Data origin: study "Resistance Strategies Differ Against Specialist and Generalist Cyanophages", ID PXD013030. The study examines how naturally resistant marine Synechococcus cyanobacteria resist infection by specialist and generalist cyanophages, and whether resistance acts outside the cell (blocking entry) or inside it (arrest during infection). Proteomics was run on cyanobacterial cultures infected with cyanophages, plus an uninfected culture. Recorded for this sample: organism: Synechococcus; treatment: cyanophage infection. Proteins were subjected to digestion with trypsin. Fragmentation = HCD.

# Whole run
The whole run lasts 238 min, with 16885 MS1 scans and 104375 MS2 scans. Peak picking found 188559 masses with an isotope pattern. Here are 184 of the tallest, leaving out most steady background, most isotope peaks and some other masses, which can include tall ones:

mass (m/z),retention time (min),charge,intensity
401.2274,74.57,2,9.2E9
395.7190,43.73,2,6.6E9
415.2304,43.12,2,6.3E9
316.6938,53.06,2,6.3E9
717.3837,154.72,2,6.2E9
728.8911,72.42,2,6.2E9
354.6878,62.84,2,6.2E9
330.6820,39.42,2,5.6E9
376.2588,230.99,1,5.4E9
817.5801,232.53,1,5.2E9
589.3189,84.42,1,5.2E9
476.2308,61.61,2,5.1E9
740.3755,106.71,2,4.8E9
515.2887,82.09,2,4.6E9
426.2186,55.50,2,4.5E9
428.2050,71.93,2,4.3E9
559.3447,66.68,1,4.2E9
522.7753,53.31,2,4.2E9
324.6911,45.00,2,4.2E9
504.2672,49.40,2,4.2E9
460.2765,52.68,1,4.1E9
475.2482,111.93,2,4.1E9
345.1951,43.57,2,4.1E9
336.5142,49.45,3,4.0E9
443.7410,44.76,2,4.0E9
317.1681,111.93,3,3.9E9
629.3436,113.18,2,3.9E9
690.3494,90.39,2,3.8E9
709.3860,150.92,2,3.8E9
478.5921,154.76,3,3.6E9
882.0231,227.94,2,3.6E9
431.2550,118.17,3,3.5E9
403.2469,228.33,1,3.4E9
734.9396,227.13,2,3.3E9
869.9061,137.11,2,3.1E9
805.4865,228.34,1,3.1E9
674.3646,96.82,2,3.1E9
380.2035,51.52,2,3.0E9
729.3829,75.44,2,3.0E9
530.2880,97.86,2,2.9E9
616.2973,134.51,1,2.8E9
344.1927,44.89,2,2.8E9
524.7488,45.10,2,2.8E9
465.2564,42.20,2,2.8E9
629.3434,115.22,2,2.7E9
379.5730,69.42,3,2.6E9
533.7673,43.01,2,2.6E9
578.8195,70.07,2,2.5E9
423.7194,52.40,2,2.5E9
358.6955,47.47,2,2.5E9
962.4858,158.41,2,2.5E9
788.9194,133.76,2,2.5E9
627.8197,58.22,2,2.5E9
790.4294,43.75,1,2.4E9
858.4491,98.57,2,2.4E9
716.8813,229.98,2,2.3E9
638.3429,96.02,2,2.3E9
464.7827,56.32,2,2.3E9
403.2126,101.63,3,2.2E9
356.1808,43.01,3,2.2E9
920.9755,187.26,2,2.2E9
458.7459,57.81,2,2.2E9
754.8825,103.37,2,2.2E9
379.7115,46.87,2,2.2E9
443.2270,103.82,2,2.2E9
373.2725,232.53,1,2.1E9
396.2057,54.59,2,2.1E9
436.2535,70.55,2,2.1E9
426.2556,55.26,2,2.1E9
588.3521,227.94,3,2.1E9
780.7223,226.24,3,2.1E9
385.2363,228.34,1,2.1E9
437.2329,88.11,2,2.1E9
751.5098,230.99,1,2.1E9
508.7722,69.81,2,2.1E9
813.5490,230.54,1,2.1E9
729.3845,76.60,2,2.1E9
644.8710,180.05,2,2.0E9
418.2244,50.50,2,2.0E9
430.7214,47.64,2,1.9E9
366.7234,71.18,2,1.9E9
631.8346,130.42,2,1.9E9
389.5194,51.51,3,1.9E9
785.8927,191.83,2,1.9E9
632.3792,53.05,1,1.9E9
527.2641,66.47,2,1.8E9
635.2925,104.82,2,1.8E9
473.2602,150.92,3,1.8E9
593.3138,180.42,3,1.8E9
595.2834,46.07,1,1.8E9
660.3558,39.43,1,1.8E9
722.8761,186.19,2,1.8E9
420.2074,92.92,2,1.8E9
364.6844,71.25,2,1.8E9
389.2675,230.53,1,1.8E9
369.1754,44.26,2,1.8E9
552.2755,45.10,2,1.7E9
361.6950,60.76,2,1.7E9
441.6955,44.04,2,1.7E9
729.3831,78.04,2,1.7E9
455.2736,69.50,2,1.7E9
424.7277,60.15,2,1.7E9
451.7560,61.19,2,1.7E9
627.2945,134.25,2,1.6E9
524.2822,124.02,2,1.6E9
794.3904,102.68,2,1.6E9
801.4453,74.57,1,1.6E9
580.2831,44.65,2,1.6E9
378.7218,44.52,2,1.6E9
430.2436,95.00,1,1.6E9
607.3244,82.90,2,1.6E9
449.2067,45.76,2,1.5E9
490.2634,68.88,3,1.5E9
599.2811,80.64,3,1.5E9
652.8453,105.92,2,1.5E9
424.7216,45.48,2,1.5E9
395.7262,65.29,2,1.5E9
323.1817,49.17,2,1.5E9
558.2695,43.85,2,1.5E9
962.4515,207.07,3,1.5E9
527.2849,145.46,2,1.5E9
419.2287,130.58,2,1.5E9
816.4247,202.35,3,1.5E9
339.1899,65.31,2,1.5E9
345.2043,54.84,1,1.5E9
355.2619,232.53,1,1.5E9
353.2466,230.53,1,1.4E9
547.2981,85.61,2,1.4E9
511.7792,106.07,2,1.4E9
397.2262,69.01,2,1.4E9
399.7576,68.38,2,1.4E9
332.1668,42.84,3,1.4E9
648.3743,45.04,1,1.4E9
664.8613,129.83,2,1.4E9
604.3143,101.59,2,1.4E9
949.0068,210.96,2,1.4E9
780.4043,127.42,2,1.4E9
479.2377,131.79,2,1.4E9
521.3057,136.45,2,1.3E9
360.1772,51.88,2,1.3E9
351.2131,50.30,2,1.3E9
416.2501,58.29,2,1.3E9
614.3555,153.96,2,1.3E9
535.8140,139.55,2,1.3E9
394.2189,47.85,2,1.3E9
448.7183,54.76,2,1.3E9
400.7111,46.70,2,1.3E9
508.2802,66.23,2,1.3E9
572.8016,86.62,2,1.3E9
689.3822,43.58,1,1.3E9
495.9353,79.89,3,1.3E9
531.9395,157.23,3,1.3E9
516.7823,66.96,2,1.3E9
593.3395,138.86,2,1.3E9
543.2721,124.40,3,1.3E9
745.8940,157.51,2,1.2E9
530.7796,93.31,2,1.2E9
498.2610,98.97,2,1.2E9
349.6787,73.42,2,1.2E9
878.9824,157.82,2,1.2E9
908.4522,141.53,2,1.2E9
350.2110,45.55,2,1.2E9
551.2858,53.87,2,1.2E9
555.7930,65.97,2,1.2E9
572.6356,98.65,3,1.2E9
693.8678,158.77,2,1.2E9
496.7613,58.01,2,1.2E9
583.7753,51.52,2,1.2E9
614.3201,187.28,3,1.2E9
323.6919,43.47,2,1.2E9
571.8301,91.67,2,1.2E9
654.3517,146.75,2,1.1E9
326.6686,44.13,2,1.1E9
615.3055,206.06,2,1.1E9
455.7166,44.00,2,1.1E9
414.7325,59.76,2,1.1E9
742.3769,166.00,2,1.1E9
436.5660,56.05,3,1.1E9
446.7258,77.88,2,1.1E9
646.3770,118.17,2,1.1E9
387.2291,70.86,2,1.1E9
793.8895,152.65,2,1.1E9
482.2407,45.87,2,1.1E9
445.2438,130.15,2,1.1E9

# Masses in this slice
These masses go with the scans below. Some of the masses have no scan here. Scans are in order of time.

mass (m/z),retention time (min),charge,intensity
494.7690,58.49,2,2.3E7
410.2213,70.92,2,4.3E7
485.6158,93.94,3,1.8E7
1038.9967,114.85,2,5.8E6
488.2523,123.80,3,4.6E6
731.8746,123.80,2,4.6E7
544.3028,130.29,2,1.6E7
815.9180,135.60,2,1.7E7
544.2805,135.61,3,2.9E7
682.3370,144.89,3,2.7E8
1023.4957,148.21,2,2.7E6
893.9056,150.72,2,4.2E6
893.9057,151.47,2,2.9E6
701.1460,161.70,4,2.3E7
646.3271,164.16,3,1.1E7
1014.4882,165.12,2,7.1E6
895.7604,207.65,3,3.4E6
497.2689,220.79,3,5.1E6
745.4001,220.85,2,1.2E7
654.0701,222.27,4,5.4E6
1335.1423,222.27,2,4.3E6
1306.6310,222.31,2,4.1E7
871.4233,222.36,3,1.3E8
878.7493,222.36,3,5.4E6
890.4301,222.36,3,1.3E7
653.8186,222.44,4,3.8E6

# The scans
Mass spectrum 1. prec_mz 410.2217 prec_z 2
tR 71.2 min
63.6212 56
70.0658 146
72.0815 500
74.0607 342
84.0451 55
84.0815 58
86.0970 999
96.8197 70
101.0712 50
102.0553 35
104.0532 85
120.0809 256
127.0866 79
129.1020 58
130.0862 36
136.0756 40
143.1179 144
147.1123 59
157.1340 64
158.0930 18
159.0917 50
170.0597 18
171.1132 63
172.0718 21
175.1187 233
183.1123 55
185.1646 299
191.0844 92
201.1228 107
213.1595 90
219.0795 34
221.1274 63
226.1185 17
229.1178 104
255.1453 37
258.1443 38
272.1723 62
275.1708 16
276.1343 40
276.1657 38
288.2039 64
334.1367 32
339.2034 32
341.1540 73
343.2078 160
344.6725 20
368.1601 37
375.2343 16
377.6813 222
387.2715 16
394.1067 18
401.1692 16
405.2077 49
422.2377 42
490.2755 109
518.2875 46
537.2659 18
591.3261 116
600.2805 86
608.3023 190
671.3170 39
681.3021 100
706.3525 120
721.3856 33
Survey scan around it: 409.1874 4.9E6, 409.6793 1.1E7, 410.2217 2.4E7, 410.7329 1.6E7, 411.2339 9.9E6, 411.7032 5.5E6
Fragment ions:
  175.1187 y1 +R
  272.1723 y2 +P
  343.2078 y3 +A
  490.2755 y4 +F
  591.3261 y5 +T
  706.3525 y6 +D
  229.1178 b2 +LD
  158.0930 y1-NH3
  255.1453 y2-NH3
  344.6725 y6-H2O++
  201.1228 a2
  70.0658 imm P
  74.0607 imm T
  86.0970 imm L/I
  120.0809 imm F
Peptide: LDTFAPR
Reliability: very high, 99%
Competing matches: none close

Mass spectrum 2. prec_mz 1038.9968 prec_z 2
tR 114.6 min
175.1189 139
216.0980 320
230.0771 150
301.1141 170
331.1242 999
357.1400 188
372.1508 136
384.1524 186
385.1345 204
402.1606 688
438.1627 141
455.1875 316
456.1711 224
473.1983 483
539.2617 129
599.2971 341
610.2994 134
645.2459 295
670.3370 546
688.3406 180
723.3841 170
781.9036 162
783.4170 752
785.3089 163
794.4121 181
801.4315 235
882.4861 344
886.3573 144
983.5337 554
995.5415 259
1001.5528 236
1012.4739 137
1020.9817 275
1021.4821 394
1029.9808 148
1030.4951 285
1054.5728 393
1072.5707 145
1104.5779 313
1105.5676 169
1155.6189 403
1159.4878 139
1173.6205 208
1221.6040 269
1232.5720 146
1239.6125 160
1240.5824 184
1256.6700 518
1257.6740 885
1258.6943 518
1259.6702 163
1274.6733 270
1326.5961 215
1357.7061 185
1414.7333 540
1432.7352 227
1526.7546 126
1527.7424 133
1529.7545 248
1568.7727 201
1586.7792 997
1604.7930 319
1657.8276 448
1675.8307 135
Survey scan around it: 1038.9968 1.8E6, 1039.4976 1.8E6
Fragment ions:
  688.3406 y6
  801.4315 y7 +L
  1001.5528 y9 +TV
  1072.5707 y10 +A
  1173.6205 y11 +T
  1274.6733 y12 +T
  1432.7352 y14 +GT
  1604.7930 y16 +GD
  1675.8307 y17 +A
  216.0980 b2 +TN
  331.1242 b3 +D
  402.1606 b4 +A
  473.1983 b5 +A
  645.2459 b7 +GD
  983.5337 y9-H2O
  1054.5728 y10-H2O
  1155.6189 y11-H2O
  1256.6700 y12-H2O
  1357.7061 y13-H2O
  1414.7333 y14-H2O
  1529.7545 y15-H2O
  1586.7792 y16-H2O
  1657.8276 y17-H2O
  384.1524 b4-H2O
  385.1345 b4-NH3
  455.1875 b5-H2O
  456.1711 b5-NH3
  785.3089 b9-H2O
  886.3573 b10-H2O
  1159.4878 b13-H2O
  1029.9808 precursor-H2O++
  1030.4951 precursor-NH3++
  230.0771 int. ND
  301.1141 int. NDA
  372.1508 int. NDAA
Peptide: TNDAAGDGTTTATVLAH(+15.99)AM(+15.99)VK
Reliability: moderate, 70%
Competing matches: something else, very low, 30%

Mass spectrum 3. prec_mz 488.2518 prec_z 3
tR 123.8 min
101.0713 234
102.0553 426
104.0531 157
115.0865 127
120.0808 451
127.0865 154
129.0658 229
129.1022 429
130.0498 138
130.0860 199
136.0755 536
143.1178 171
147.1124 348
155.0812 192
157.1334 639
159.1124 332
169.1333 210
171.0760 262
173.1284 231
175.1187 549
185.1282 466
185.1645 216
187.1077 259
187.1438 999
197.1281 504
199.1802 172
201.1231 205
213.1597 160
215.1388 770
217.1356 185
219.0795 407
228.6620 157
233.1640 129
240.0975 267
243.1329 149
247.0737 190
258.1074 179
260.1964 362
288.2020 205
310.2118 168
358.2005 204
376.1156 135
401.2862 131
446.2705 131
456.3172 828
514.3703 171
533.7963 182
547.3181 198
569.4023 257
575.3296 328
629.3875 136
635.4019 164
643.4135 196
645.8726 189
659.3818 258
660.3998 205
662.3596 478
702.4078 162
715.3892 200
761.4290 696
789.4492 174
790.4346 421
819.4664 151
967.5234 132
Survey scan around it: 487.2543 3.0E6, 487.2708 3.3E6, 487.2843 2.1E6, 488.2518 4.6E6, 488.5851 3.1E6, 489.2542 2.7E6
Fragment ions:
  147.1124 y1 +K
  260.1964 y2 +I
  456.3172 y4 +PV
  228.6620 y4++
  569.4023 y5 +L
  258.1074 b2 +EQ
  129.1022 y1-H2O
  130.0860 y1-NH3
  240.0975 b2-H2O
  102.0553 a1
  101.0713 imm Q
  136.0755 imm Y
Peptide: EQYSEEQLPVIK
Reliability: high, 90%
Competing matches: none close

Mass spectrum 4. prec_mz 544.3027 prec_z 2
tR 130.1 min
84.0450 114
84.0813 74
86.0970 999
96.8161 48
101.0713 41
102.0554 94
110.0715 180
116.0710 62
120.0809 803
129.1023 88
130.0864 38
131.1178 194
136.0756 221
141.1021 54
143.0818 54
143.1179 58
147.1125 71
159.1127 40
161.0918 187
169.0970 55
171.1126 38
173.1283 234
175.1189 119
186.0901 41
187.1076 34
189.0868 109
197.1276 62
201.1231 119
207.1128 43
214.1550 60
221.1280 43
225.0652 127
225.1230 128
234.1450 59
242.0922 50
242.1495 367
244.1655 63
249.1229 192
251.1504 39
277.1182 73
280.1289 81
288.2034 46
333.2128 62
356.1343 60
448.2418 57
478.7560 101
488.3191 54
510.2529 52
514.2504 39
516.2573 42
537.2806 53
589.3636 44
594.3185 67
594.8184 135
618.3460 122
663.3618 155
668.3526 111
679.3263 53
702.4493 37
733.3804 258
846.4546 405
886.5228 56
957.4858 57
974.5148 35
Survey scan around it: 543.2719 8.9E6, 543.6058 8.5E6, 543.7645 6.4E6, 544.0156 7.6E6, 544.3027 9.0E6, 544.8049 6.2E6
Fragment ions:
  147.1125 y1 +K
  234.1450 y2 +S
  333.2128 y3 +V
  448.2418 y4 +D
  618.3460 y6 +GL
  846.4546 y8 +ID
  974.5148 y9 +Q
  242.1495 b2 +IQ
  129.1023 y1-H2O
  130.0864 y1-NH3
  957.4858 y9-NH3
  478.7560 y9-H2O++
  225.1230 b2-NH3
  510.2529 b5-NH3
  214.1550 a2
  84.0450 imm Q-NH3
  84.0813 imm K-NH3
  86.0970 imm L/I
  101.0713 imm Q
Peptide: IQIDGLDVSK
Reliability: very high, 99%
Competing matches: none close

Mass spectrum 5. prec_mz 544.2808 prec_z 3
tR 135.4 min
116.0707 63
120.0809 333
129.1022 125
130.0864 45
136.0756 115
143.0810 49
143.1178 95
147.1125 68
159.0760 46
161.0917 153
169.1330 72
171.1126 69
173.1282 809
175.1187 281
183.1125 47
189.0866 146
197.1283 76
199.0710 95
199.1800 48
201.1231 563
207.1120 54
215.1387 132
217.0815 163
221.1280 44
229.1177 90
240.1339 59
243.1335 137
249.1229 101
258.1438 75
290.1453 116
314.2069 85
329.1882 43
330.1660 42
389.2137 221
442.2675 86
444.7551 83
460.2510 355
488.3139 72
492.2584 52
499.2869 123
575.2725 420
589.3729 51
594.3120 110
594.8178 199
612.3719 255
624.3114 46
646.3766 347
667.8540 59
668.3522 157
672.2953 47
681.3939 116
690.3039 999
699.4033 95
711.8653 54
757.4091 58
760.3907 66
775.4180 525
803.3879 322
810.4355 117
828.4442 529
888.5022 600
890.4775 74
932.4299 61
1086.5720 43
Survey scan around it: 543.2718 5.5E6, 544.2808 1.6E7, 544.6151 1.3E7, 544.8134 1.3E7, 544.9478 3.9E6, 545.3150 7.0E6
Fragment ions:
  175.1187 y1 +R
  290.1453 y2 +D
  389.2137 y3 +V
  460.2510 y4 +A
  575.2725 y5 +D
  690.3039 y6 +D
  803.3879 y7 +I
  932.4299 y8 +E
  258.1438 b2 +KE
  442.2675 b4 +AI
  499.2869 b5 +G
  612.3719 b6 +L
  699.4033 b7 +S
  828.4442 b8 +E
  672.2953 y6-H2O
  240.1339 b2-H2O
  681.3939 b7-H2O
  810.4355 b8-H2O
  143.1178 int. IG-CO
  171.1126 int. IG
  173.1282 int. LS-CO
  183.1125 int. LS-H2O
  189.0866 int. SE-CO
  199.0710 int. SE-H2O
  201.1231 int. LS
  215.1387 int. EI-CO
  217.0815 int. SE
  229.1177 int. ID
  243.1335 int. EI
  330.1660 int. LSE
Peptide: KEAIGLSEIDDAVDR
Reliability: very high, 99%
Competing matches: none close

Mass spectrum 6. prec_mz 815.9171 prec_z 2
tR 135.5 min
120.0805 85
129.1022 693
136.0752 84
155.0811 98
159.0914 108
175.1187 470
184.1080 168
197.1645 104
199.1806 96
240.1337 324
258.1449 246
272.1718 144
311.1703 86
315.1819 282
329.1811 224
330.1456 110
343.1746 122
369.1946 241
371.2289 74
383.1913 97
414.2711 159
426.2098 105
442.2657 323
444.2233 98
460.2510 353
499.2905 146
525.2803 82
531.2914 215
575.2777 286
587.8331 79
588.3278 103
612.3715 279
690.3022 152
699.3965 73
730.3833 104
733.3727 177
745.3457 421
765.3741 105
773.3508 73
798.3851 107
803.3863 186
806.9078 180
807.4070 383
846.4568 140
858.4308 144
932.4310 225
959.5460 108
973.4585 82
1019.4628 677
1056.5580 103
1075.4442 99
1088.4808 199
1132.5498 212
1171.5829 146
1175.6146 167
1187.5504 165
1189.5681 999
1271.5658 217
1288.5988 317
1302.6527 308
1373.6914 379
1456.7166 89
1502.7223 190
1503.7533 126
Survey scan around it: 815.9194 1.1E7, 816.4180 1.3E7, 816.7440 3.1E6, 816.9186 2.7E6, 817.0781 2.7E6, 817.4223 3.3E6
Same neutral mass as scan 5, at another charge and at about the same time. Recurring here: that scan's b6, b7, y1, y4, y5, y6, y7 and y8.
Fragment ions:
  175.1187 y1 +R
  460.2510 y4 +AVD
  575.2777 y5 +D
  690.3022 y6 +D
  803.3863 y7 +I
  932.4310 y8 +E
  1019.4628 y9 +S
  1132.5498 y10 +L
  1189.5681 y11 +G
  1302.6527 y12 +I
  1373.6914 y13 +A
  1502.7223 y14 +E
  258.1449 b2 +KE
  329.1811 b3 +A
  442.2657 b4 +I
  499.2905 b5 +G
  612.3715 b6 +L
  699.3965 b7 +S
  1056.5580 b10 +EID
  1171.5829 b11 +D
  1456.7166 b14 +AVD
  240.1337 b2-H2O
  311.1703 b3-H2O
  414.2711 a4
  806.9078 precursor-H2O++
  807.4070 precursor-NH3++
  371.2289 int. IGLS
Peptide: KEAIGLSEIDDAVDR
Reliability: very high, 99%
Competing matches: none close

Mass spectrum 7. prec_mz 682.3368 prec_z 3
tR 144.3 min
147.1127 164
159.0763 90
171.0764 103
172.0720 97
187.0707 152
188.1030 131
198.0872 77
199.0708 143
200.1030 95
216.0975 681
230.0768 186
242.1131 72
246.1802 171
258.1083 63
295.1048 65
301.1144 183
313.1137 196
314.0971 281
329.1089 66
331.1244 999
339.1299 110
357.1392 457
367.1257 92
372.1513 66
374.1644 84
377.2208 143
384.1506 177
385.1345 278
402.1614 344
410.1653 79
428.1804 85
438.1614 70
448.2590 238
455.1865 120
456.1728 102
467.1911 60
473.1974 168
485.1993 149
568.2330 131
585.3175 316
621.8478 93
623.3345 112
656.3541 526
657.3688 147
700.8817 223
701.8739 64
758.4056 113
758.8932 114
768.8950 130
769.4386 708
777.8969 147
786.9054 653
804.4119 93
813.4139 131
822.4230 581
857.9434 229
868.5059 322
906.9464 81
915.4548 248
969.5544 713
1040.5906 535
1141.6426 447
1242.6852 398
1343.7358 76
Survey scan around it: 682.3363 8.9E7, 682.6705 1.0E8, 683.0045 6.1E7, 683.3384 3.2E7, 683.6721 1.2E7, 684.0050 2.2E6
Fragment ions:
  147.1127 y1 +K
  246.1802 y2 +V
  377.2208 y3 +M
  448.2590 y4 +A
  585.3175 y5 +H
  656.3541 y6 +A
  769.4386 y7 +L
  868.5059 y8 +V
  969.5544 y9 +T
  1040.5906 y10 +A
  1141.6426 y11 +T
  1242.6852 y12 +T
  621.8478 y12++
  1343.7358 y13 +T
  700.8817 y14++ +G
  786.9054 y16++ +GD
  822.4230 y17++ +A
  857.9434 y18++ +A
  915.4548 y19++ +D
  216.0975 b2 +TN
  331.1244 b3 +D
  402.1614 b4 +A
  473.1974 b5 +A
  777.8969 y16-H2O++
  813.4139 y17-H2O++
  906.9464 y19-NH3++
  198.0872 b2-H2O
  199.0708 b2-NH3
  313.1137 b3-H2O
  314.0971 b3-NH3
  384.1506 b4-H2O
  385.1345 b4-NH3
  455.1865 b5-H2O
  456.1728 b5-NH3
  188.1030 a2
  374.1644 a4
  159.0763 int. GT
  187.0707 int. DA
  200.1030 int. AAG
  230.0768 int. ND
  258.1083 int. DAA
  301.1144 int. NDA
  372.1513 int. NDAA
Peptide: TNDAAGDGTTTATVLAHAMVK
Reliability: very high, 99%
Competing matches: none close

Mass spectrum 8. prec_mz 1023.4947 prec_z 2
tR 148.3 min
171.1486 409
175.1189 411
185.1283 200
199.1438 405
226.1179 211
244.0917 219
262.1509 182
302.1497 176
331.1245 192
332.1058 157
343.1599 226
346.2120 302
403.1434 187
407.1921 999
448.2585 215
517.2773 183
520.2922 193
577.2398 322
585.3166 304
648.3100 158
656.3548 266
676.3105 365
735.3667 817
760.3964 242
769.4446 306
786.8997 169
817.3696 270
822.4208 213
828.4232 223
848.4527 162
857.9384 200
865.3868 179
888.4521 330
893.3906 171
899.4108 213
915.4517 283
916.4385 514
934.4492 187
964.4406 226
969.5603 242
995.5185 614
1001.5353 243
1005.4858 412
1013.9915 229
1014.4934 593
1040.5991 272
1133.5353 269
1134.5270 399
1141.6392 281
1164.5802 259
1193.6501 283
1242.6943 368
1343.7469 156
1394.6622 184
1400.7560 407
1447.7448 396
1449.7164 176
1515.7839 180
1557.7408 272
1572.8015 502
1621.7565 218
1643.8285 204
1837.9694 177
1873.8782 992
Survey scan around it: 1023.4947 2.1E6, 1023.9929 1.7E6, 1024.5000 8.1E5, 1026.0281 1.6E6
Relative to scan 7, the neutral mass is about 0.99 Da heavier. Shared peaks include scan 7's y10, y11, y12, y13, y16++, y17++, y18++ and y19++. Moved by the same mass: scan 7's b3 to 332.1058, b4 to 403.1434.
Fragment ions:
  448.2585 y4
  585.3166 y5 +H
  656.3548 y6 +A
  769.4446 y7 +L
  969.5603 y9 +TV
  1040.5991 y10 +A
  1141.6392 y11 +T
  1242.6943 y12 +T
  1343.7469 y13 +T
  1400.7560 y14 +G
  1515.7839 y15 +D
  1572.8015 y16 +G
  786.8997 y16++
  1643.8285 y17 +A
  822.4208 y17++
  857.9384 y18++ +A
  915.4517 y19++ +D
  332.1058 b3 +TN(+0.98)D
  403.1434 b4 +A
  964.4406 y20-NH3++
  1014.4934 precursor-H2O++
  244.0917 int. AGD
  331.1245 int. GDGT
Peptide: TN(+0.98)DAAGDGTTTATVLAHAMVK
Reliability: high, 95%
Competing matches: none close

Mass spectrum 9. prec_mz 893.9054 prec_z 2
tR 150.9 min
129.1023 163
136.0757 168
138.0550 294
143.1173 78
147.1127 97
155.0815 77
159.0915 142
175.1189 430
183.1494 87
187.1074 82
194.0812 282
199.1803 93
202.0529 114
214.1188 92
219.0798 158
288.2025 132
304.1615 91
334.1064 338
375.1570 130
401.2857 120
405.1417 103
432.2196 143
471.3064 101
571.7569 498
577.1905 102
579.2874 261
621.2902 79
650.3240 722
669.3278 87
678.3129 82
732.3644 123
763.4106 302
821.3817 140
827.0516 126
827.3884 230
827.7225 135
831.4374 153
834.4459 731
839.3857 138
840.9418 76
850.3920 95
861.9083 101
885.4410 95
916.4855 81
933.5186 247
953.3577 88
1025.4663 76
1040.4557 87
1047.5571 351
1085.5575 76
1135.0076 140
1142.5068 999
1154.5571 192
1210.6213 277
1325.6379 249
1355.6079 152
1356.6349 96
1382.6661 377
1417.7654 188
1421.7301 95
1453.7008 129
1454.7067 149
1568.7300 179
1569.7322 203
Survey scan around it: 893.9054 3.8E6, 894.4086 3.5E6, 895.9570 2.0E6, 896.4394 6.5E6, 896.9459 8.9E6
Fragment ions:
  175.1189 y1 +R
  304.1615 y2 +E
  432.2196 y3 +Q
  579.2874 y4 +F
  650.3240 y5 +A
  763.4106 y6 +I
  834.4459 y7 +A
  933.5186 y8 +V
  1047.5571 y9 +N
  1210.6213 y10 +Y
  1325.6379 y11 +D
  1382.6661 y12 +G
  1453.7008 y13 +A
  1568.7300 y14 +D
  219.0798 b2 +AM(+15.99)
  334.1064 b3 +D
  405.1417 b4 +A
  577.1905 b6 +GD
  953.3577 b9 +YNV
  916.4855 y8-NH3
  155.0815 b2-CH4SO
  861.9083 precursor-CH4SO++
  214.1188 int. NV
  136.0757 imm Y
  1454.7067 y13 iso1
  1569.7322 y14 iso1
Peptide: AM(+15.99)DAGDYNVAIAFQER
Reliability: very high, 99%
Competing matches: none close

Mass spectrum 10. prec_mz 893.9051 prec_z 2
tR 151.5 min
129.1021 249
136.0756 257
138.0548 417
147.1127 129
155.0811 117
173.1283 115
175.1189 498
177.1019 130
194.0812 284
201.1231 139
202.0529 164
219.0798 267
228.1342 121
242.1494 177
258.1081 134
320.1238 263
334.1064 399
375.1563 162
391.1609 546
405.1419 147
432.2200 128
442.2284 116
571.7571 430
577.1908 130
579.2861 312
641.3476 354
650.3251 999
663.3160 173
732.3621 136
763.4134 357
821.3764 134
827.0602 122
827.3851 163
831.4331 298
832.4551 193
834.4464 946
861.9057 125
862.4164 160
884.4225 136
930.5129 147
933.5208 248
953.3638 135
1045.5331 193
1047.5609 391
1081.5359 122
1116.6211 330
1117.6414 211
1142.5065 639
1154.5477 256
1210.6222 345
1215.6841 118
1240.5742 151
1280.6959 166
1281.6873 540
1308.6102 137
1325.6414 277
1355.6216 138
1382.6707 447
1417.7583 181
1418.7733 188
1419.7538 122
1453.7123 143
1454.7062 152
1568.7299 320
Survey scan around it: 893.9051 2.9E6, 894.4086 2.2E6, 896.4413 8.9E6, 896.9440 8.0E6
Same precursor as scan 9. Recurring here: scan 9's y7, y8, y9, y10, y11, y12, y13 and y14.
Fragment ions:
  175.1189 y1 +R
  432.2200 y3 +QE
  579.2861 y4 +F
  650.3251 y5 +A
  763.4134 y6 +I
  834.4464 y7 +A
  933.5208 y8 +V
  1047.5609 y9 +N
  1210.6222 y10 +Y
  1325.6414 y11 +D
  1382.6707 y12 +G
  1453.7123 y13 +A
  1568.7299 y14 +D
  219.0798 b2 +AM(+15.99)
  334.1064 b3 +D
  405.1419 b4 +A
  577.1908 b6 +GD
  953.3638 b9 +YNV
  1308.6102 y11-NH3
  155.0811 b2-CH4SO
  861.9057 precursor-CH4SO++
  258.1081 int. QE
  136.0756 imm Y
  1454.7062 y13 iso1
Peptide: AM(+15.99)DAGDYNVAIAFQER
Reliability: very high, 99%
Competing matches: none close

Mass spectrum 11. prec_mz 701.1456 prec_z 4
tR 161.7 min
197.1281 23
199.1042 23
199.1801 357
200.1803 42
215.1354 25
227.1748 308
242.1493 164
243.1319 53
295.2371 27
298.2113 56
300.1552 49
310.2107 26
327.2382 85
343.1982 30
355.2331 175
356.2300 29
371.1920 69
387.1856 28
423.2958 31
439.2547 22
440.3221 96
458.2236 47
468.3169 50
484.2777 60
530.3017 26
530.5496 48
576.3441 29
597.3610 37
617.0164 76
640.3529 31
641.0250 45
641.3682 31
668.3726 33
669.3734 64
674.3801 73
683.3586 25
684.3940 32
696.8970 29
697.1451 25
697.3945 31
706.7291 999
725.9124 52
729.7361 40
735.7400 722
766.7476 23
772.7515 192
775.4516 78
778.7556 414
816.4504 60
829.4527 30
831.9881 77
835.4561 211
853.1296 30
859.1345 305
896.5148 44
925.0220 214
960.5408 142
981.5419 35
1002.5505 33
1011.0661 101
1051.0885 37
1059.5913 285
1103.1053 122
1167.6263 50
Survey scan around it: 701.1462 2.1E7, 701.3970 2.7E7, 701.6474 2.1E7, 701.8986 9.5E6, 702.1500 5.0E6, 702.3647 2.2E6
Fragment ions:
  576.3441 y10++
  669.3734 y12++ +GE
  725.9124 y13++ +I
  484.2777 y13+++
  775.4516 y14++ +V
  831.9881 y15++ +I
  896.5148 y16++ +E
  925.0220 y17++ +G
  617.0164 y17+++
  960.5408 y18++ +A
  1011.0661 y19++ +T
  674.3801 y19+++
  1059.5913 y20++ +P
  706.7291 y20+++
  1103.1053 y21++ +S
  735.7400 y21+++
  1167.6263 y22++ +E
  778.7556 y22+++
  816.4504 y23+++ +L
  835.4561 y24+++ +G
  859.1345 y25+++ +A
  227.1748 b2 +LL
  298.2113 b3 +A
  355.2331 b4 +G
  468.3169 b5 +L
  597.3610 b6 +E
  684.3940 b7 +S
  1002.5505 y19-NH3++
  1051.0885 y20-NH3++
  199.1801 a2
  327.2382 a4
  440.3221 a5
  197.1281 int. PV
  242.1493 int. LAG
  243.1319 int. LE
  300.1552 int. GLE
  371.1920 int. AGLE
  387.1856 int. GLES
Peptide: LLAGLESPTAGEIVIGERPVSQVRPGR
Reliability: very high, 99%
Competing matches: none close

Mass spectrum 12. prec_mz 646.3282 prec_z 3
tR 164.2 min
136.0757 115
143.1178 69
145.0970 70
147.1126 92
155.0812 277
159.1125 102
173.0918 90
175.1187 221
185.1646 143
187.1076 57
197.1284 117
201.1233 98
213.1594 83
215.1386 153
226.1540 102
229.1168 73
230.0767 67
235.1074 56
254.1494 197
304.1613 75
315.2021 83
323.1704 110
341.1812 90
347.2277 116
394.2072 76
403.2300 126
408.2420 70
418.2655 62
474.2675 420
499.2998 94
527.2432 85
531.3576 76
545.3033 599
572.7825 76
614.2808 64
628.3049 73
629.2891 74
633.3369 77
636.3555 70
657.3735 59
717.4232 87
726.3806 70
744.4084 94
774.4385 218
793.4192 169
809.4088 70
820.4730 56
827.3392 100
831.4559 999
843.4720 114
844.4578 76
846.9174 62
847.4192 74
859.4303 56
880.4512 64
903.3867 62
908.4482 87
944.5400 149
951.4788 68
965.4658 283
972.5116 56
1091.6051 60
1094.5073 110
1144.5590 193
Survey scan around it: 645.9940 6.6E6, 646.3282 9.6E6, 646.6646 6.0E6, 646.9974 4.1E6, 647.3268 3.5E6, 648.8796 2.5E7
Fragment ions:
  175.1187 y1 +R
  304.1613 y2 +E
  403.2300 y3 +V
  474.2675 y4 +A
  545.3033 y5 +A
  793.4192 y7 +FT
  908.4482 y8 +D
  965.4658 y9 +G
  1094.5073 y10 +E
  657.3735 b7
  744.4084 b8 +S
  843.4720 b9 +V
  972.5116 b10 +E
  1144.5590 b12 +GD
  572.7825 b12++
Peptide: IKGPFGGSVEGDFTAAVER
Reliability: very high, 99%
Competing matches: none close

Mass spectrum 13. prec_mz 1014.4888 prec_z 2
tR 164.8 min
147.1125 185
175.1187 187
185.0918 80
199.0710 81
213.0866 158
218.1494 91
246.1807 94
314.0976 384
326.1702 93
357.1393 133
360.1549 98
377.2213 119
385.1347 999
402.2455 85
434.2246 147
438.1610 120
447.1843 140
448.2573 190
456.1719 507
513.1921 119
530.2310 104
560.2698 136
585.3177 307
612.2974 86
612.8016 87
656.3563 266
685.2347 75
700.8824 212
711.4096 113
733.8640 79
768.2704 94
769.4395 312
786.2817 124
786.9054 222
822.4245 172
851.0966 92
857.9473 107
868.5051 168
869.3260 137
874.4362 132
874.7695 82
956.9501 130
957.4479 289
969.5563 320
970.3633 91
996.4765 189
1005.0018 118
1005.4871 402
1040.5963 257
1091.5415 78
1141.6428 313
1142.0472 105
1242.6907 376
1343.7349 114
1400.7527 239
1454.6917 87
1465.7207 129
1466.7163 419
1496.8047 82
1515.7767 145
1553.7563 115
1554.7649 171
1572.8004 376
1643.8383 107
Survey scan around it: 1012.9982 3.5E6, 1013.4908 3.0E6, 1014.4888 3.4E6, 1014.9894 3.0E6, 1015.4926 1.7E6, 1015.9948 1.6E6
Against scan 7, this peptide measures about 17.03 Da lighter. The peaks in common include scan 7's y10, y11, y12, y13, y14++, y16++, y17++ and y18++. Moved by the same mass: scan 7's b2 to 199.0710, b3 to 314.0976, b4 to 385.1347, b5 to 456.1719.
Fragment ions:
  147.1125 y1 +K
  246.1807 y2 +V
  377.2213 y3 +M
  448.2573 y4 +A
  585.3177 y5 +H
  656.3563 y6 +A
  769.4395 y7 +L
  868.5051 y8 +V
  969.5563 y9 +T
  1040.5963 y10 +A
  1141.6428 y11 +T
  1242.6907 y12 +T
  1343.7349 y13 +T
  1400.7527 y14 +G
  700.8824 y14++
  1515.7767 y15 +D
  1572.8004 y16 +G
  786.9054 y16++
  1643.8383 y17 +A
  822.4245 y17++
  857.9473 y18++ +A
  199.0710 b2 +TN(-17.03)
  314.0976 b3 +D
  385.1347 b4 +A
  456.1719 b5 +A
  513.1921 b6 +G
  685.2347 b8 +DG
  786.2817 b9 +T
  438.1610 b5-H2O
  768.2704 b9-H2O
  869.3260 b10-H2O
  970.3633 b11-H2O
  357.1393 a4
  1005.4871 precursor-H2O++
Peptide: TN(-17.03)DAAGDGTTTATVLAHAMVK
Reliability: moderate, 75%
Competing matches: something else, very low, 25%

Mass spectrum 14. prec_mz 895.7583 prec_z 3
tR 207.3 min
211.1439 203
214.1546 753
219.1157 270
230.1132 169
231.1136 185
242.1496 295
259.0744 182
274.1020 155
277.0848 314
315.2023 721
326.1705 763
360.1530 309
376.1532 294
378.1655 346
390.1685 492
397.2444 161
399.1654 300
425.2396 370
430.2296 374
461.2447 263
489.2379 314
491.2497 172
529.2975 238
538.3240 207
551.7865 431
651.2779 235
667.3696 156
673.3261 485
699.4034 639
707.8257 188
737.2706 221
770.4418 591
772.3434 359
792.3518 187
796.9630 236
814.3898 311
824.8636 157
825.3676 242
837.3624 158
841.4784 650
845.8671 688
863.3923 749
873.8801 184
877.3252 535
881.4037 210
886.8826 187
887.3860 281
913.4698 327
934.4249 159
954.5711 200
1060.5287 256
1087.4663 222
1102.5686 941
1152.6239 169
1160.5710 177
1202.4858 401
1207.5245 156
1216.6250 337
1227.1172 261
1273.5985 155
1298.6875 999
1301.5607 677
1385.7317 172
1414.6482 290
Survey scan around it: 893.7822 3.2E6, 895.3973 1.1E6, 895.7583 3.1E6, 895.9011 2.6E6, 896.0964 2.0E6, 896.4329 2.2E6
Fragment ions:
  315.2023 y3 +PAK
  430.2296 y4 +D
  529.2975 y5 +V
  699.4034 y7 +GI
  770.4418 y8 +A
  841.4784 y9 +A
  1216.6250 y12 +DM(+15.99)L
  242.1496 b2 +(+57.02)-AI
  792.3518 b7
  863.3923 b8 +A
  934.4249 b9 +A
  1207.5245 b12 +TGD
  1152.6239 y12-CH4SO
  214.1546 a2
  230.1132 int. ATG
  274.1020 int. SEG
  376.1532 int. DM(+15.99)L
  378.1655 int. DYV
  425.2396 int. IVDP
Peptide: (+57.02)-AISEGYNAATGDYVDM(+15.99)LAAGIVDPAK
Reliability: low, 60%
Competing matches: something else, low, 40%

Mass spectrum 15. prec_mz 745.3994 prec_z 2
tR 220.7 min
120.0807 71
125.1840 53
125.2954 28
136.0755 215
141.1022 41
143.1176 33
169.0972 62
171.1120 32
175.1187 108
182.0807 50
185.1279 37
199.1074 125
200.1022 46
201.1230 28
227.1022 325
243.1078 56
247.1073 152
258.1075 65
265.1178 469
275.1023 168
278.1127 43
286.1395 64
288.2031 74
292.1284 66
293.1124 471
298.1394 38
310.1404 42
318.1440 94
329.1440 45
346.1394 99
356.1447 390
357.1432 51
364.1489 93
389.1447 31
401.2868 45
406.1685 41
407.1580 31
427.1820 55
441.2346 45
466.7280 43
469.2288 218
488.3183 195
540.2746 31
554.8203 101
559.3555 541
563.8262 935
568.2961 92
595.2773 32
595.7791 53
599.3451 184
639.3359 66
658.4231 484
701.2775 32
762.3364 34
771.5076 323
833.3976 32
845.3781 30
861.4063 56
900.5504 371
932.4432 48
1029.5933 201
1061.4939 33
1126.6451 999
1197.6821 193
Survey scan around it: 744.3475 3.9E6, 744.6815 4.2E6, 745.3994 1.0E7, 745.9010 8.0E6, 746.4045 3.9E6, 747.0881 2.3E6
Fragment ions:
  175.1187 y1 +R
  288.2031 y2 +I
  401.2868 y3 +I
  488.3183 y4 +S
  559.3555 y5 +A
  658.4231 y6 +V
  771.5076 y7 +L
  900.5504 y8 +E
  1029.5933 y9 +E
  1126.6451 y10 +P
  563.8262 y10++
  1197.6821 y11 +A
  599.3451 y11++
  293.1124 b2 +EY
  364.1489 b3 +A
  554.8203 y10-H2O++
  275.1023 b2-H2O
  346.1394 b3-H2O
  701.2775 b6-H2O
  265.1178 a2
  141.1022 int. AP-CO
  143.1176 int. VA-CO
  169.0972 int. AP
  171.1120 int. VA
  199.1074 int. PE-CO
  201.1230 int. SI
  227.1022 int. PE
  298.1394 int. APE
  356.1447 int. PEE
  427.1820 int. APEE
  469.2288 int. PEEL
  568.2961 int. PEELV
  639.3359 int. PEELVA
  136.0755 imm Y
Peptide: EYAPEELVASIIR
Reliability: very high, 99%
Competing matches: none close

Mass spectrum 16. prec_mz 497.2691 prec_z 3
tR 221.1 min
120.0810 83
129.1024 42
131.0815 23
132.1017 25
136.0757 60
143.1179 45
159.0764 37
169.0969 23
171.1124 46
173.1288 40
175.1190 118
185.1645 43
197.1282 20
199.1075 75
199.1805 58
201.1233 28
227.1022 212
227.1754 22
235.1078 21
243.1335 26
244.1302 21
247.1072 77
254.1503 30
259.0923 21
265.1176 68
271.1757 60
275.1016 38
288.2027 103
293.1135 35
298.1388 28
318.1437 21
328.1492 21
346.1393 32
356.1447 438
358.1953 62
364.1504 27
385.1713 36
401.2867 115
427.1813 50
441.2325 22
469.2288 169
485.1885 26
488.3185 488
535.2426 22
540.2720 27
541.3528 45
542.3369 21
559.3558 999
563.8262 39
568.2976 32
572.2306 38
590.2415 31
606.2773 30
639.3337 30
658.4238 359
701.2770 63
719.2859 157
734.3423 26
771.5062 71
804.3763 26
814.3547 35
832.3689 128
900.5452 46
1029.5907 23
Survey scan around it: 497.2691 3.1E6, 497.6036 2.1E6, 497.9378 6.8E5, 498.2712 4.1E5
Same neutral mass as scan 15, at another charge and at about the same time. The peaks in common include that scan's y3, y4, y5, y6, y7, y8, y9 and y10++.
Fragment ions:
  175.1190 y1 +R
  288.2027 y2 +I
  401.2867 y3 +I
  488.3185 y4 +S
  559.3558 y5 +A
  658.4238 y6 +V
  771.5062 y7 +L
  900.5452 y8 +E
  1029.5907 y9 +E
  563.8262 y10++ +P
  293.1135 b2 +EY
  364.1504 b3 +A
  590.2415 b5 +PE
  719.2859 b6 +E
  832.3689 b7 +L
  271.1757 y2-NH3
  275.1016 b2-H2O
  346.1393 b3-H2O
  572.2306 b5-H2O
  701.2770 b6-H2O
  814.3547 b7-H2O
  265.1176 a2
  804.3763 a7
  131.0815 int. AS-CO
  143.1179 int. VA-CO
  159.0764 int. AS
  169.0969 int. AP
  171.1124 int. VA
  173.1288 int. SI-CO
  199.1075 int. PE-CO
  199.1805 int. II-CO
  201.1233 int. SI
  227.1022 int. PE
  227.1754 int. II
  235.1078 int. YA
  243.1335 int. EL
  259.0923 int. EE
  298.1388 int. APE
  356.1447 int. PEE
  427.1813 int. APEE
  469.2288 int. PEEL
  568.2976 int. PEELV
  639.3337 int. PEELVA
  136.0757 imm Y
Peptide: EYAPEELVASIIR
Reliability: very high, 99%
Competing matches: none close

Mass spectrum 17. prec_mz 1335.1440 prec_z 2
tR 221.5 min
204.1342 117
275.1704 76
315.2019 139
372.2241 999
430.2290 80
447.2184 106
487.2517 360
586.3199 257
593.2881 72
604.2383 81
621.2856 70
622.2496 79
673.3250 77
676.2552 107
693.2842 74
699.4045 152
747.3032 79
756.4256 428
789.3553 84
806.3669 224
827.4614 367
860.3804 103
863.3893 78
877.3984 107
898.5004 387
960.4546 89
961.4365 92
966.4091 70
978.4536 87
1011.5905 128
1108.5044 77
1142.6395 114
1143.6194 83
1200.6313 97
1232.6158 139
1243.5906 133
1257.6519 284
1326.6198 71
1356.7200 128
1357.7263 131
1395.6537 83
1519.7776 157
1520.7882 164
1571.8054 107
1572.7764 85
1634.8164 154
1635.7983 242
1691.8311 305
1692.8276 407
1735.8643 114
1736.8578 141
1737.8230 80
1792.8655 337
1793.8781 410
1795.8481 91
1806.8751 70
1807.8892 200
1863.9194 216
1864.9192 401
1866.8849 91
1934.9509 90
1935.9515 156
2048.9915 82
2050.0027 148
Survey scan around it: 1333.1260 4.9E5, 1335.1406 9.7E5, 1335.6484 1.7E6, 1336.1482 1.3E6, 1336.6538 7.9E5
Fragment ions: nothing assigned
Peptide: none found

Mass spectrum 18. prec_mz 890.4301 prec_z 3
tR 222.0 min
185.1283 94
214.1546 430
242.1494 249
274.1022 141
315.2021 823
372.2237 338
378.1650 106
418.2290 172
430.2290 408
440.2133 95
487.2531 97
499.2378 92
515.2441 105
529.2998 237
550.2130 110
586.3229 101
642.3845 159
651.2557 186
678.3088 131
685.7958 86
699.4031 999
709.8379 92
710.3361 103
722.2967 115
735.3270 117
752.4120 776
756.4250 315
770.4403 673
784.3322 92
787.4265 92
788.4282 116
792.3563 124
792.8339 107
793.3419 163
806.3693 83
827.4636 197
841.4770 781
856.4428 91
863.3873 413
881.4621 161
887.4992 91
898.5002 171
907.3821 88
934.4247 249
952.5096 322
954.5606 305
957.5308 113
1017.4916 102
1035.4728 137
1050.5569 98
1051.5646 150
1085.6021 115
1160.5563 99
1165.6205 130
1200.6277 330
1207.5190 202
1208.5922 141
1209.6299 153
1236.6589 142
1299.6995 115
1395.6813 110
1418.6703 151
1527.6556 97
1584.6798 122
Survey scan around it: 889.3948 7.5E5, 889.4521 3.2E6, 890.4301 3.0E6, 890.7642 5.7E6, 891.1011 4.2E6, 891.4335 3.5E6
Fragment ions:
  315.2021 y3 +PAK
  430.2290 y4 +D
  529.2998 y5 +V
  642.3845 y6 +I
  699.4031 y7 +G
  770.4403 y8 +A
  841.4770 y9 +A
  954.5606 y10 +L
  1085.6021 y11 +M
  1200.6277 y12 +D
  1299.6995 y13 +V
  242.1494 b2 +(+57.02)-AI
  515.2441 b5 +SEG
  678.3088 b6 +Y
  792.3563 b7 +N
  863.3873 b8 +A
  934.4247 b9 +A
  1035.4728 b10 +T
  1207.5190 b12 +GD
  1584.6798 b15 +YVD
  440.2133 b4-H2O
  214.1546 a2
  487.2531 a5
  185.1283 int. LA
  274.1022 int. SEG
  378.1650 int. DYV
Peptide: (+57.02)-AISEGYNAATGDYVDMLAAGIVDPAK
Reliability: moderate, 65%
Competing matches: something else, very low, 35%

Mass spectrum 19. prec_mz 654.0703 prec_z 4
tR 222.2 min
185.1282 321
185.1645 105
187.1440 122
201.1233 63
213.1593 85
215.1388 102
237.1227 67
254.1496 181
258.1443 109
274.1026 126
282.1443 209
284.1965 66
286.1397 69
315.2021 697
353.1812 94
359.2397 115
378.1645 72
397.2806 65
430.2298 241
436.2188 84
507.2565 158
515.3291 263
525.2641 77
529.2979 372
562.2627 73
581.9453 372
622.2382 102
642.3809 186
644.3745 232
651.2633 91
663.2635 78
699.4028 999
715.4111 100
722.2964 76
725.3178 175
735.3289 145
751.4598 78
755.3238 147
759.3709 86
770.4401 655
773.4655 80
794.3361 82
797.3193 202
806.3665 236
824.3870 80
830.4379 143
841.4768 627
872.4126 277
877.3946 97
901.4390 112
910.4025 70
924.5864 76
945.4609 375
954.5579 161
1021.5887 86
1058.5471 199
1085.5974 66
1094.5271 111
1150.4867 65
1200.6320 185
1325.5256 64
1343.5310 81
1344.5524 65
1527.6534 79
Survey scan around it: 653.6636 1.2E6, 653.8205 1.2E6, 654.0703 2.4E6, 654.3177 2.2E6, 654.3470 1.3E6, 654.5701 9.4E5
Fragment ions:
  315.2021 y3 +PAK
  430.2298 y4 +D
  529.2979 y5 +V
  642.3809 y6 +I
  699.4028 y7 +G
  770.4401 y8 +A
  841.4768 y9 +A
  954.5579 y10 +L
  1085.5974 y11 +M
  1200.6320 y12 +D
  185.1282 b2 +AI
  735.3289 b7
  806.3665 b8 +A
  1527.6534 b15
  201.1233 y2-NH3
  254.1496 b3-H2O
  185.1645 int. IV-CO
  213.1593 int. IV
  274.1026 int. SEG
  378.1645 int. DYV
Peptide: AISEGYNAATGDYVDMLAAGIVDPAK as its M+1 isotope
Reliability: very high, 99%
Competing matches: none close

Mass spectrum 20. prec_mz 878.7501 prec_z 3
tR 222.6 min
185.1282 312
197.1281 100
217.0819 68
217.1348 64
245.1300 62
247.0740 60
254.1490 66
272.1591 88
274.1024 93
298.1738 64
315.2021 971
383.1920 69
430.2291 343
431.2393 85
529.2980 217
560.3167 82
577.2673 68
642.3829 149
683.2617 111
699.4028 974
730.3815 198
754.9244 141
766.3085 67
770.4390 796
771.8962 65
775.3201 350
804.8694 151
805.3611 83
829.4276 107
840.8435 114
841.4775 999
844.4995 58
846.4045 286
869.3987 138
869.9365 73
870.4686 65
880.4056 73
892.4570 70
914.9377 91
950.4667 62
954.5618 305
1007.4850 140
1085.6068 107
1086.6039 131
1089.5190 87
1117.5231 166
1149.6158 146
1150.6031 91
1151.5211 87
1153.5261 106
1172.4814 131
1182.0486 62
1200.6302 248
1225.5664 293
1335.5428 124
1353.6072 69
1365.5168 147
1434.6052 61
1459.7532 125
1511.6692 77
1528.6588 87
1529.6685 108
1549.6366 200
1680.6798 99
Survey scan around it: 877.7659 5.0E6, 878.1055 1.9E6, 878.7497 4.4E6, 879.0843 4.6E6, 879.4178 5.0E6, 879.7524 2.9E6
Fragment ions:
  315.2021 y3 +PAK
  430.2291 y4 +D
  529.2980 y5 +V
  642.3829 y6 +I
  699.4028 y7 +G
  770.4390 y8 +A
  841.4775 y9 +A
  954.5618 y10 +L
  1085.6068 y11 +M
  1200.6302 y12 +D
  914.9377 y18++
  950.4667 y19++ +A
  1007.4850 y20++ +N
  1117.5231 y22++ +GY
  1182.0486 y23++ +E
  1225.5664 y24++ +S
  185.1282 b2 +AI
  272.1591 b3 +S
  1172.4814 b12
  1335.5428 b13 +Y
  1434.6052 b14 +V
  1549.6366 b15 +D
  1680.6798 b16 +M
  298.1738 y3-NH3
  254.1490 b3-H2O
  383.1920 b4-H2O
  217.0819 int. SE
  217.1348 int. ML-CO
  245.1300 int. ML
  247.0740 int. DM
  274.1024 int. SEG
  1086.6039 y11 iso1
Peptide: AISEGYNAATGDYVDMLAAGIVDPAK with a sodium ion in place of a proton (+21.982 Da); the site is not settled
Reliability: high, 90%
Competing matches: none close

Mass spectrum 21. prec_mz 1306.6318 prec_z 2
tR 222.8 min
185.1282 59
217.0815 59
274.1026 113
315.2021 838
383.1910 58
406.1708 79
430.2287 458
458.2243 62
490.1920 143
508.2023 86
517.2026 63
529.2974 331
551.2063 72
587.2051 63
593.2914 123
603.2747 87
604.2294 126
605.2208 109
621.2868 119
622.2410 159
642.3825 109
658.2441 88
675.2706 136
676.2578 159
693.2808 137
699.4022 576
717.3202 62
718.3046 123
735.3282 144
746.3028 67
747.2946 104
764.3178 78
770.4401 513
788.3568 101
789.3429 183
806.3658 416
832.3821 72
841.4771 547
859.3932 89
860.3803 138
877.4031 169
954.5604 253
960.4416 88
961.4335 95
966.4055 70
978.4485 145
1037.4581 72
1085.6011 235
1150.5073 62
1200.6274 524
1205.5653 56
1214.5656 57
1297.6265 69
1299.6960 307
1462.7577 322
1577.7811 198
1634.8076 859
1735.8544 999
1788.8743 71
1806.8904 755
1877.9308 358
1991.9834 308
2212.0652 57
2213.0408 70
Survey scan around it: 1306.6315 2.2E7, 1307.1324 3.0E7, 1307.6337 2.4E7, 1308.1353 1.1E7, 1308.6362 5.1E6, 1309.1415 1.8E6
Against scan 20, this peptide measures about 21.98 Da lighter. The peaks in common include scan 20's y5, y6, y7, y8, y9, y10, y11 and y12. Moved by the same mass, divided by the ion's charge: that scan's b12 to 1150.5073, y24++ to 1214.5656.
Fragment ions:
  315.2021 y3 +PAK
  430.2287 y4 +D
  529.2974 y5 +V
  642.3825 y6 +I
  699.4022 y7 +G
  770.4401 y8 +A
  841.4771 y9 +A
  954.5604 y10 +L
  1085.6011 y11 +M
  1200.6274 y12 +D
  1299.6960 y13 +V
  1462.7577 y14 +Y
  1577.7811 y15 +D
  1634.8076 y16 +G
  1735.8544 y17 +T
  1806.8904 y18 +A
  1877.9308 y19 +A
  1991.9834 y20 +N
  2212.0652 y22 +GY
  1214.5656 y24++ +SE
  185.1282 b2 +AI
  458.2243 b5 +SEG
  621.2868 b6 +Y
  735.3282 b7 +N
  806.3658 b8 +A
  877.4031 b9 +A
  978.4485 b10 +T
  1150.5073 b12 +GD
  1788.8743 y18-H2O
  1205.5653 y24-H2O++
  383.1910 b4-H2O
  603.2747 b6-H2O
  717.3202 b7-H2O
  718.3046 b7-NH3
  788.3568 b8-H2O
  789.3429 b8-NH3
  859.3932 b9-H2O
  860.3803 b9-NH3
  960.4416 b10-H2O
  961.4335 b10-NH3
  593.2914 a6
  1297.6265 precursor-H2O++
  217.0815 int. SE
  274.1026 int. SEG
  406.1708 int. GYNA
Peptide: AISEGYNAATGDYVDMLAAGIVDPAK
Reliability: very high, 99%
Competing matches: none close

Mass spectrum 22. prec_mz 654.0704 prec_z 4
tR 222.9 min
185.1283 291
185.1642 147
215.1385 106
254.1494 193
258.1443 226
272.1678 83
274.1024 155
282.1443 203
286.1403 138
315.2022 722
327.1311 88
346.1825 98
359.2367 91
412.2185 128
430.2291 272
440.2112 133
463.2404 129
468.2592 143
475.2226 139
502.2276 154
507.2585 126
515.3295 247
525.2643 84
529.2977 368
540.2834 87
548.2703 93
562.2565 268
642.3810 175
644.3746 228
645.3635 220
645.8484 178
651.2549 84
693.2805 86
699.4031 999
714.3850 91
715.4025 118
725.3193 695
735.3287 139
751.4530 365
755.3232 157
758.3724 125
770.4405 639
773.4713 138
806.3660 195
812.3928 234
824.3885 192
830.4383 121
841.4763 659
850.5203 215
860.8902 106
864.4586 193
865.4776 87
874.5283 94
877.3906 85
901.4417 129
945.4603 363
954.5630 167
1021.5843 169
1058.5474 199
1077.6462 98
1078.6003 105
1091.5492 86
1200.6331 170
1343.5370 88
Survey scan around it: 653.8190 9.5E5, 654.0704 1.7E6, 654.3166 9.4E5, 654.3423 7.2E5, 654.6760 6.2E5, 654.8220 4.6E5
Fragment ions:
  315.2022 y3 +PAK
  430.2291 y4 +D
  529.2977 y5 +V
  642.3810 y6 +I
  699.4031 y7 +G
  770.4405 y8 +A
  841.4763 y9 +A
  954.5630 y10 +L
  1200.6331 y12 +DM
  185.1283 b2 +AI
  735.3287 b7
  806.3660 b8 +A
  412.2185 y4-H2O
  254.1494 b3-H2O
  440.2112 b5-H2O
  274.1024 int. SEG
Peptide: AISEGYNAATGDYVDMLAAGIVDPAK as its M+1 isotope
Reliability: very high, 99%
Competing matches: none close

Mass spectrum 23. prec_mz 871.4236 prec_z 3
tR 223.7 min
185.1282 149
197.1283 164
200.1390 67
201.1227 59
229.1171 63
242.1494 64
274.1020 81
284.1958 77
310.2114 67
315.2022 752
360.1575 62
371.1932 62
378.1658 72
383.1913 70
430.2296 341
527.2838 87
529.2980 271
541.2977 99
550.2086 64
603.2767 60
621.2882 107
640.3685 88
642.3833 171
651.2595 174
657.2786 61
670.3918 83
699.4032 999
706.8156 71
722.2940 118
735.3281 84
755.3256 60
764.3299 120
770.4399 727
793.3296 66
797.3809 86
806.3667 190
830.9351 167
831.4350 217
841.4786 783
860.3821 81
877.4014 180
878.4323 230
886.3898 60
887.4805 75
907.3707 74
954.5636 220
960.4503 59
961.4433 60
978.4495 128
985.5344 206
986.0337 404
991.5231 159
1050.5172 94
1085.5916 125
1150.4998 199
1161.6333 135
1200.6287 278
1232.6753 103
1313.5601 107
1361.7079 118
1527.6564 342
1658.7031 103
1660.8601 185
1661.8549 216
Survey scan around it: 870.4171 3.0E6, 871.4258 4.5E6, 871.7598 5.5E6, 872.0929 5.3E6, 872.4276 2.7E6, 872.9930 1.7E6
The same neutral mass as scan 21, in a different charge state. Recurring here: that scan's y5, y6, y7, y8, y9, y10, y11 and y12.
Fragment ions:
  315.2022 y3 +PAK
  430.2296 y4 +D
  529.2980 y5 +V
  642.3833 y6 +I
  699.4032 y7 +G
  770.4399 y8 +A
  841.4786 y9 +A
  954.5636 y10 +L
  1085.5916 y11 +M
  1200.6287 y12 +D
  185.1282 b2 +AI
  621.2882 b6
  735.3281 b7 +N
  806.3667 b8 +A
  877.4014 b9 +A
  978.4495 b10 +T
  1150.4998 b12 +GD
  1313.5601 b13 +Y
  1527.6564 b15 +VD
  1658.7031 b16 +M
  200.1390 y2-H2O
  201.1227 y2-NH3
  383.1913 b4-H2O
  603.2767 b6-H2O
  860.3821 b9-NH3
  960.4503 b10-H2O
  242.1494 int. AGI
  274.1020 int. SEG
  360.1575 int. DML
  378.1658 int. DYV
Peptide: AISEGYNAATGDYVDMLAAGIVDPAK
Reliability: very high, 99%
Competing matches: none close

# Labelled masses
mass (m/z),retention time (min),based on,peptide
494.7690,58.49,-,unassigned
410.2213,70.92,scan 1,LDTFAPR
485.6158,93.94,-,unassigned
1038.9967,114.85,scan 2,TNDAAGDGTTTATVLAH(+15.99)AM(+15.99)VK (uncertain)
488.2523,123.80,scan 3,EQYSEEQLPVIK
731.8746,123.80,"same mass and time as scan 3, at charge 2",EQYSEEQLPVIK
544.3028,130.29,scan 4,IQIDGLDVSK
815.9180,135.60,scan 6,KEAIGLSEIDDAVDR
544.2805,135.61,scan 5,KEAIGLSEIDDAVDR
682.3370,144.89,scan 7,TNDAAGDGTTTATVLAHAMVK
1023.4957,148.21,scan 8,TN(+0.98)DAAGDGTTTATVLAHAMVK
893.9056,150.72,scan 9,AM(+15.99)DAGDYNVAIAFQER
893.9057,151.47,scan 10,AM(+15.99)DAGDYNVAIAFQER
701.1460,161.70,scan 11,LLAGLESPTAGEIVIGERPVSQVRPGR
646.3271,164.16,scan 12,IKGPFGGSVEGDFTAAVER
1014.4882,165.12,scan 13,TN(-17.03)DAAGDGTTTATVLAHAMVK (uncertain)
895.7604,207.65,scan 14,(+57.02)-AISEGYNAATGDYVDM(+15.99)LAAGIVDPAK (uncertain)
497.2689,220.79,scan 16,EYAPEELVASIIR
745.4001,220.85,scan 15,EYAPEELVASIIR
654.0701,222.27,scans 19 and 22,AISEGYNAATGDYVDMLAAGIVDPAK as its M+1 isotope
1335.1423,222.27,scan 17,unassigned
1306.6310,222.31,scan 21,AISEGYNAATGDYVDMLAAGIVDPAK
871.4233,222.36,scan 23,AISEGYNAATGDYVDMLAAGIVDPAK
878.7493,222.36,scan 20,"AISEGYNAATGDYVDMLAAGIVDPAK, carrying a sodium ion in place of a proton (+21.982 Da) at an undetermined site"
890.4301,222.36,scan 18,(+57.02)-AISEGYNAATGDYVDMLAAGIVDPAK (uncertain)
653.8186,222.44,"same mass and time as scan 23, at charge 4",AISEGYNAATGDYVDMLAAGIVDPAK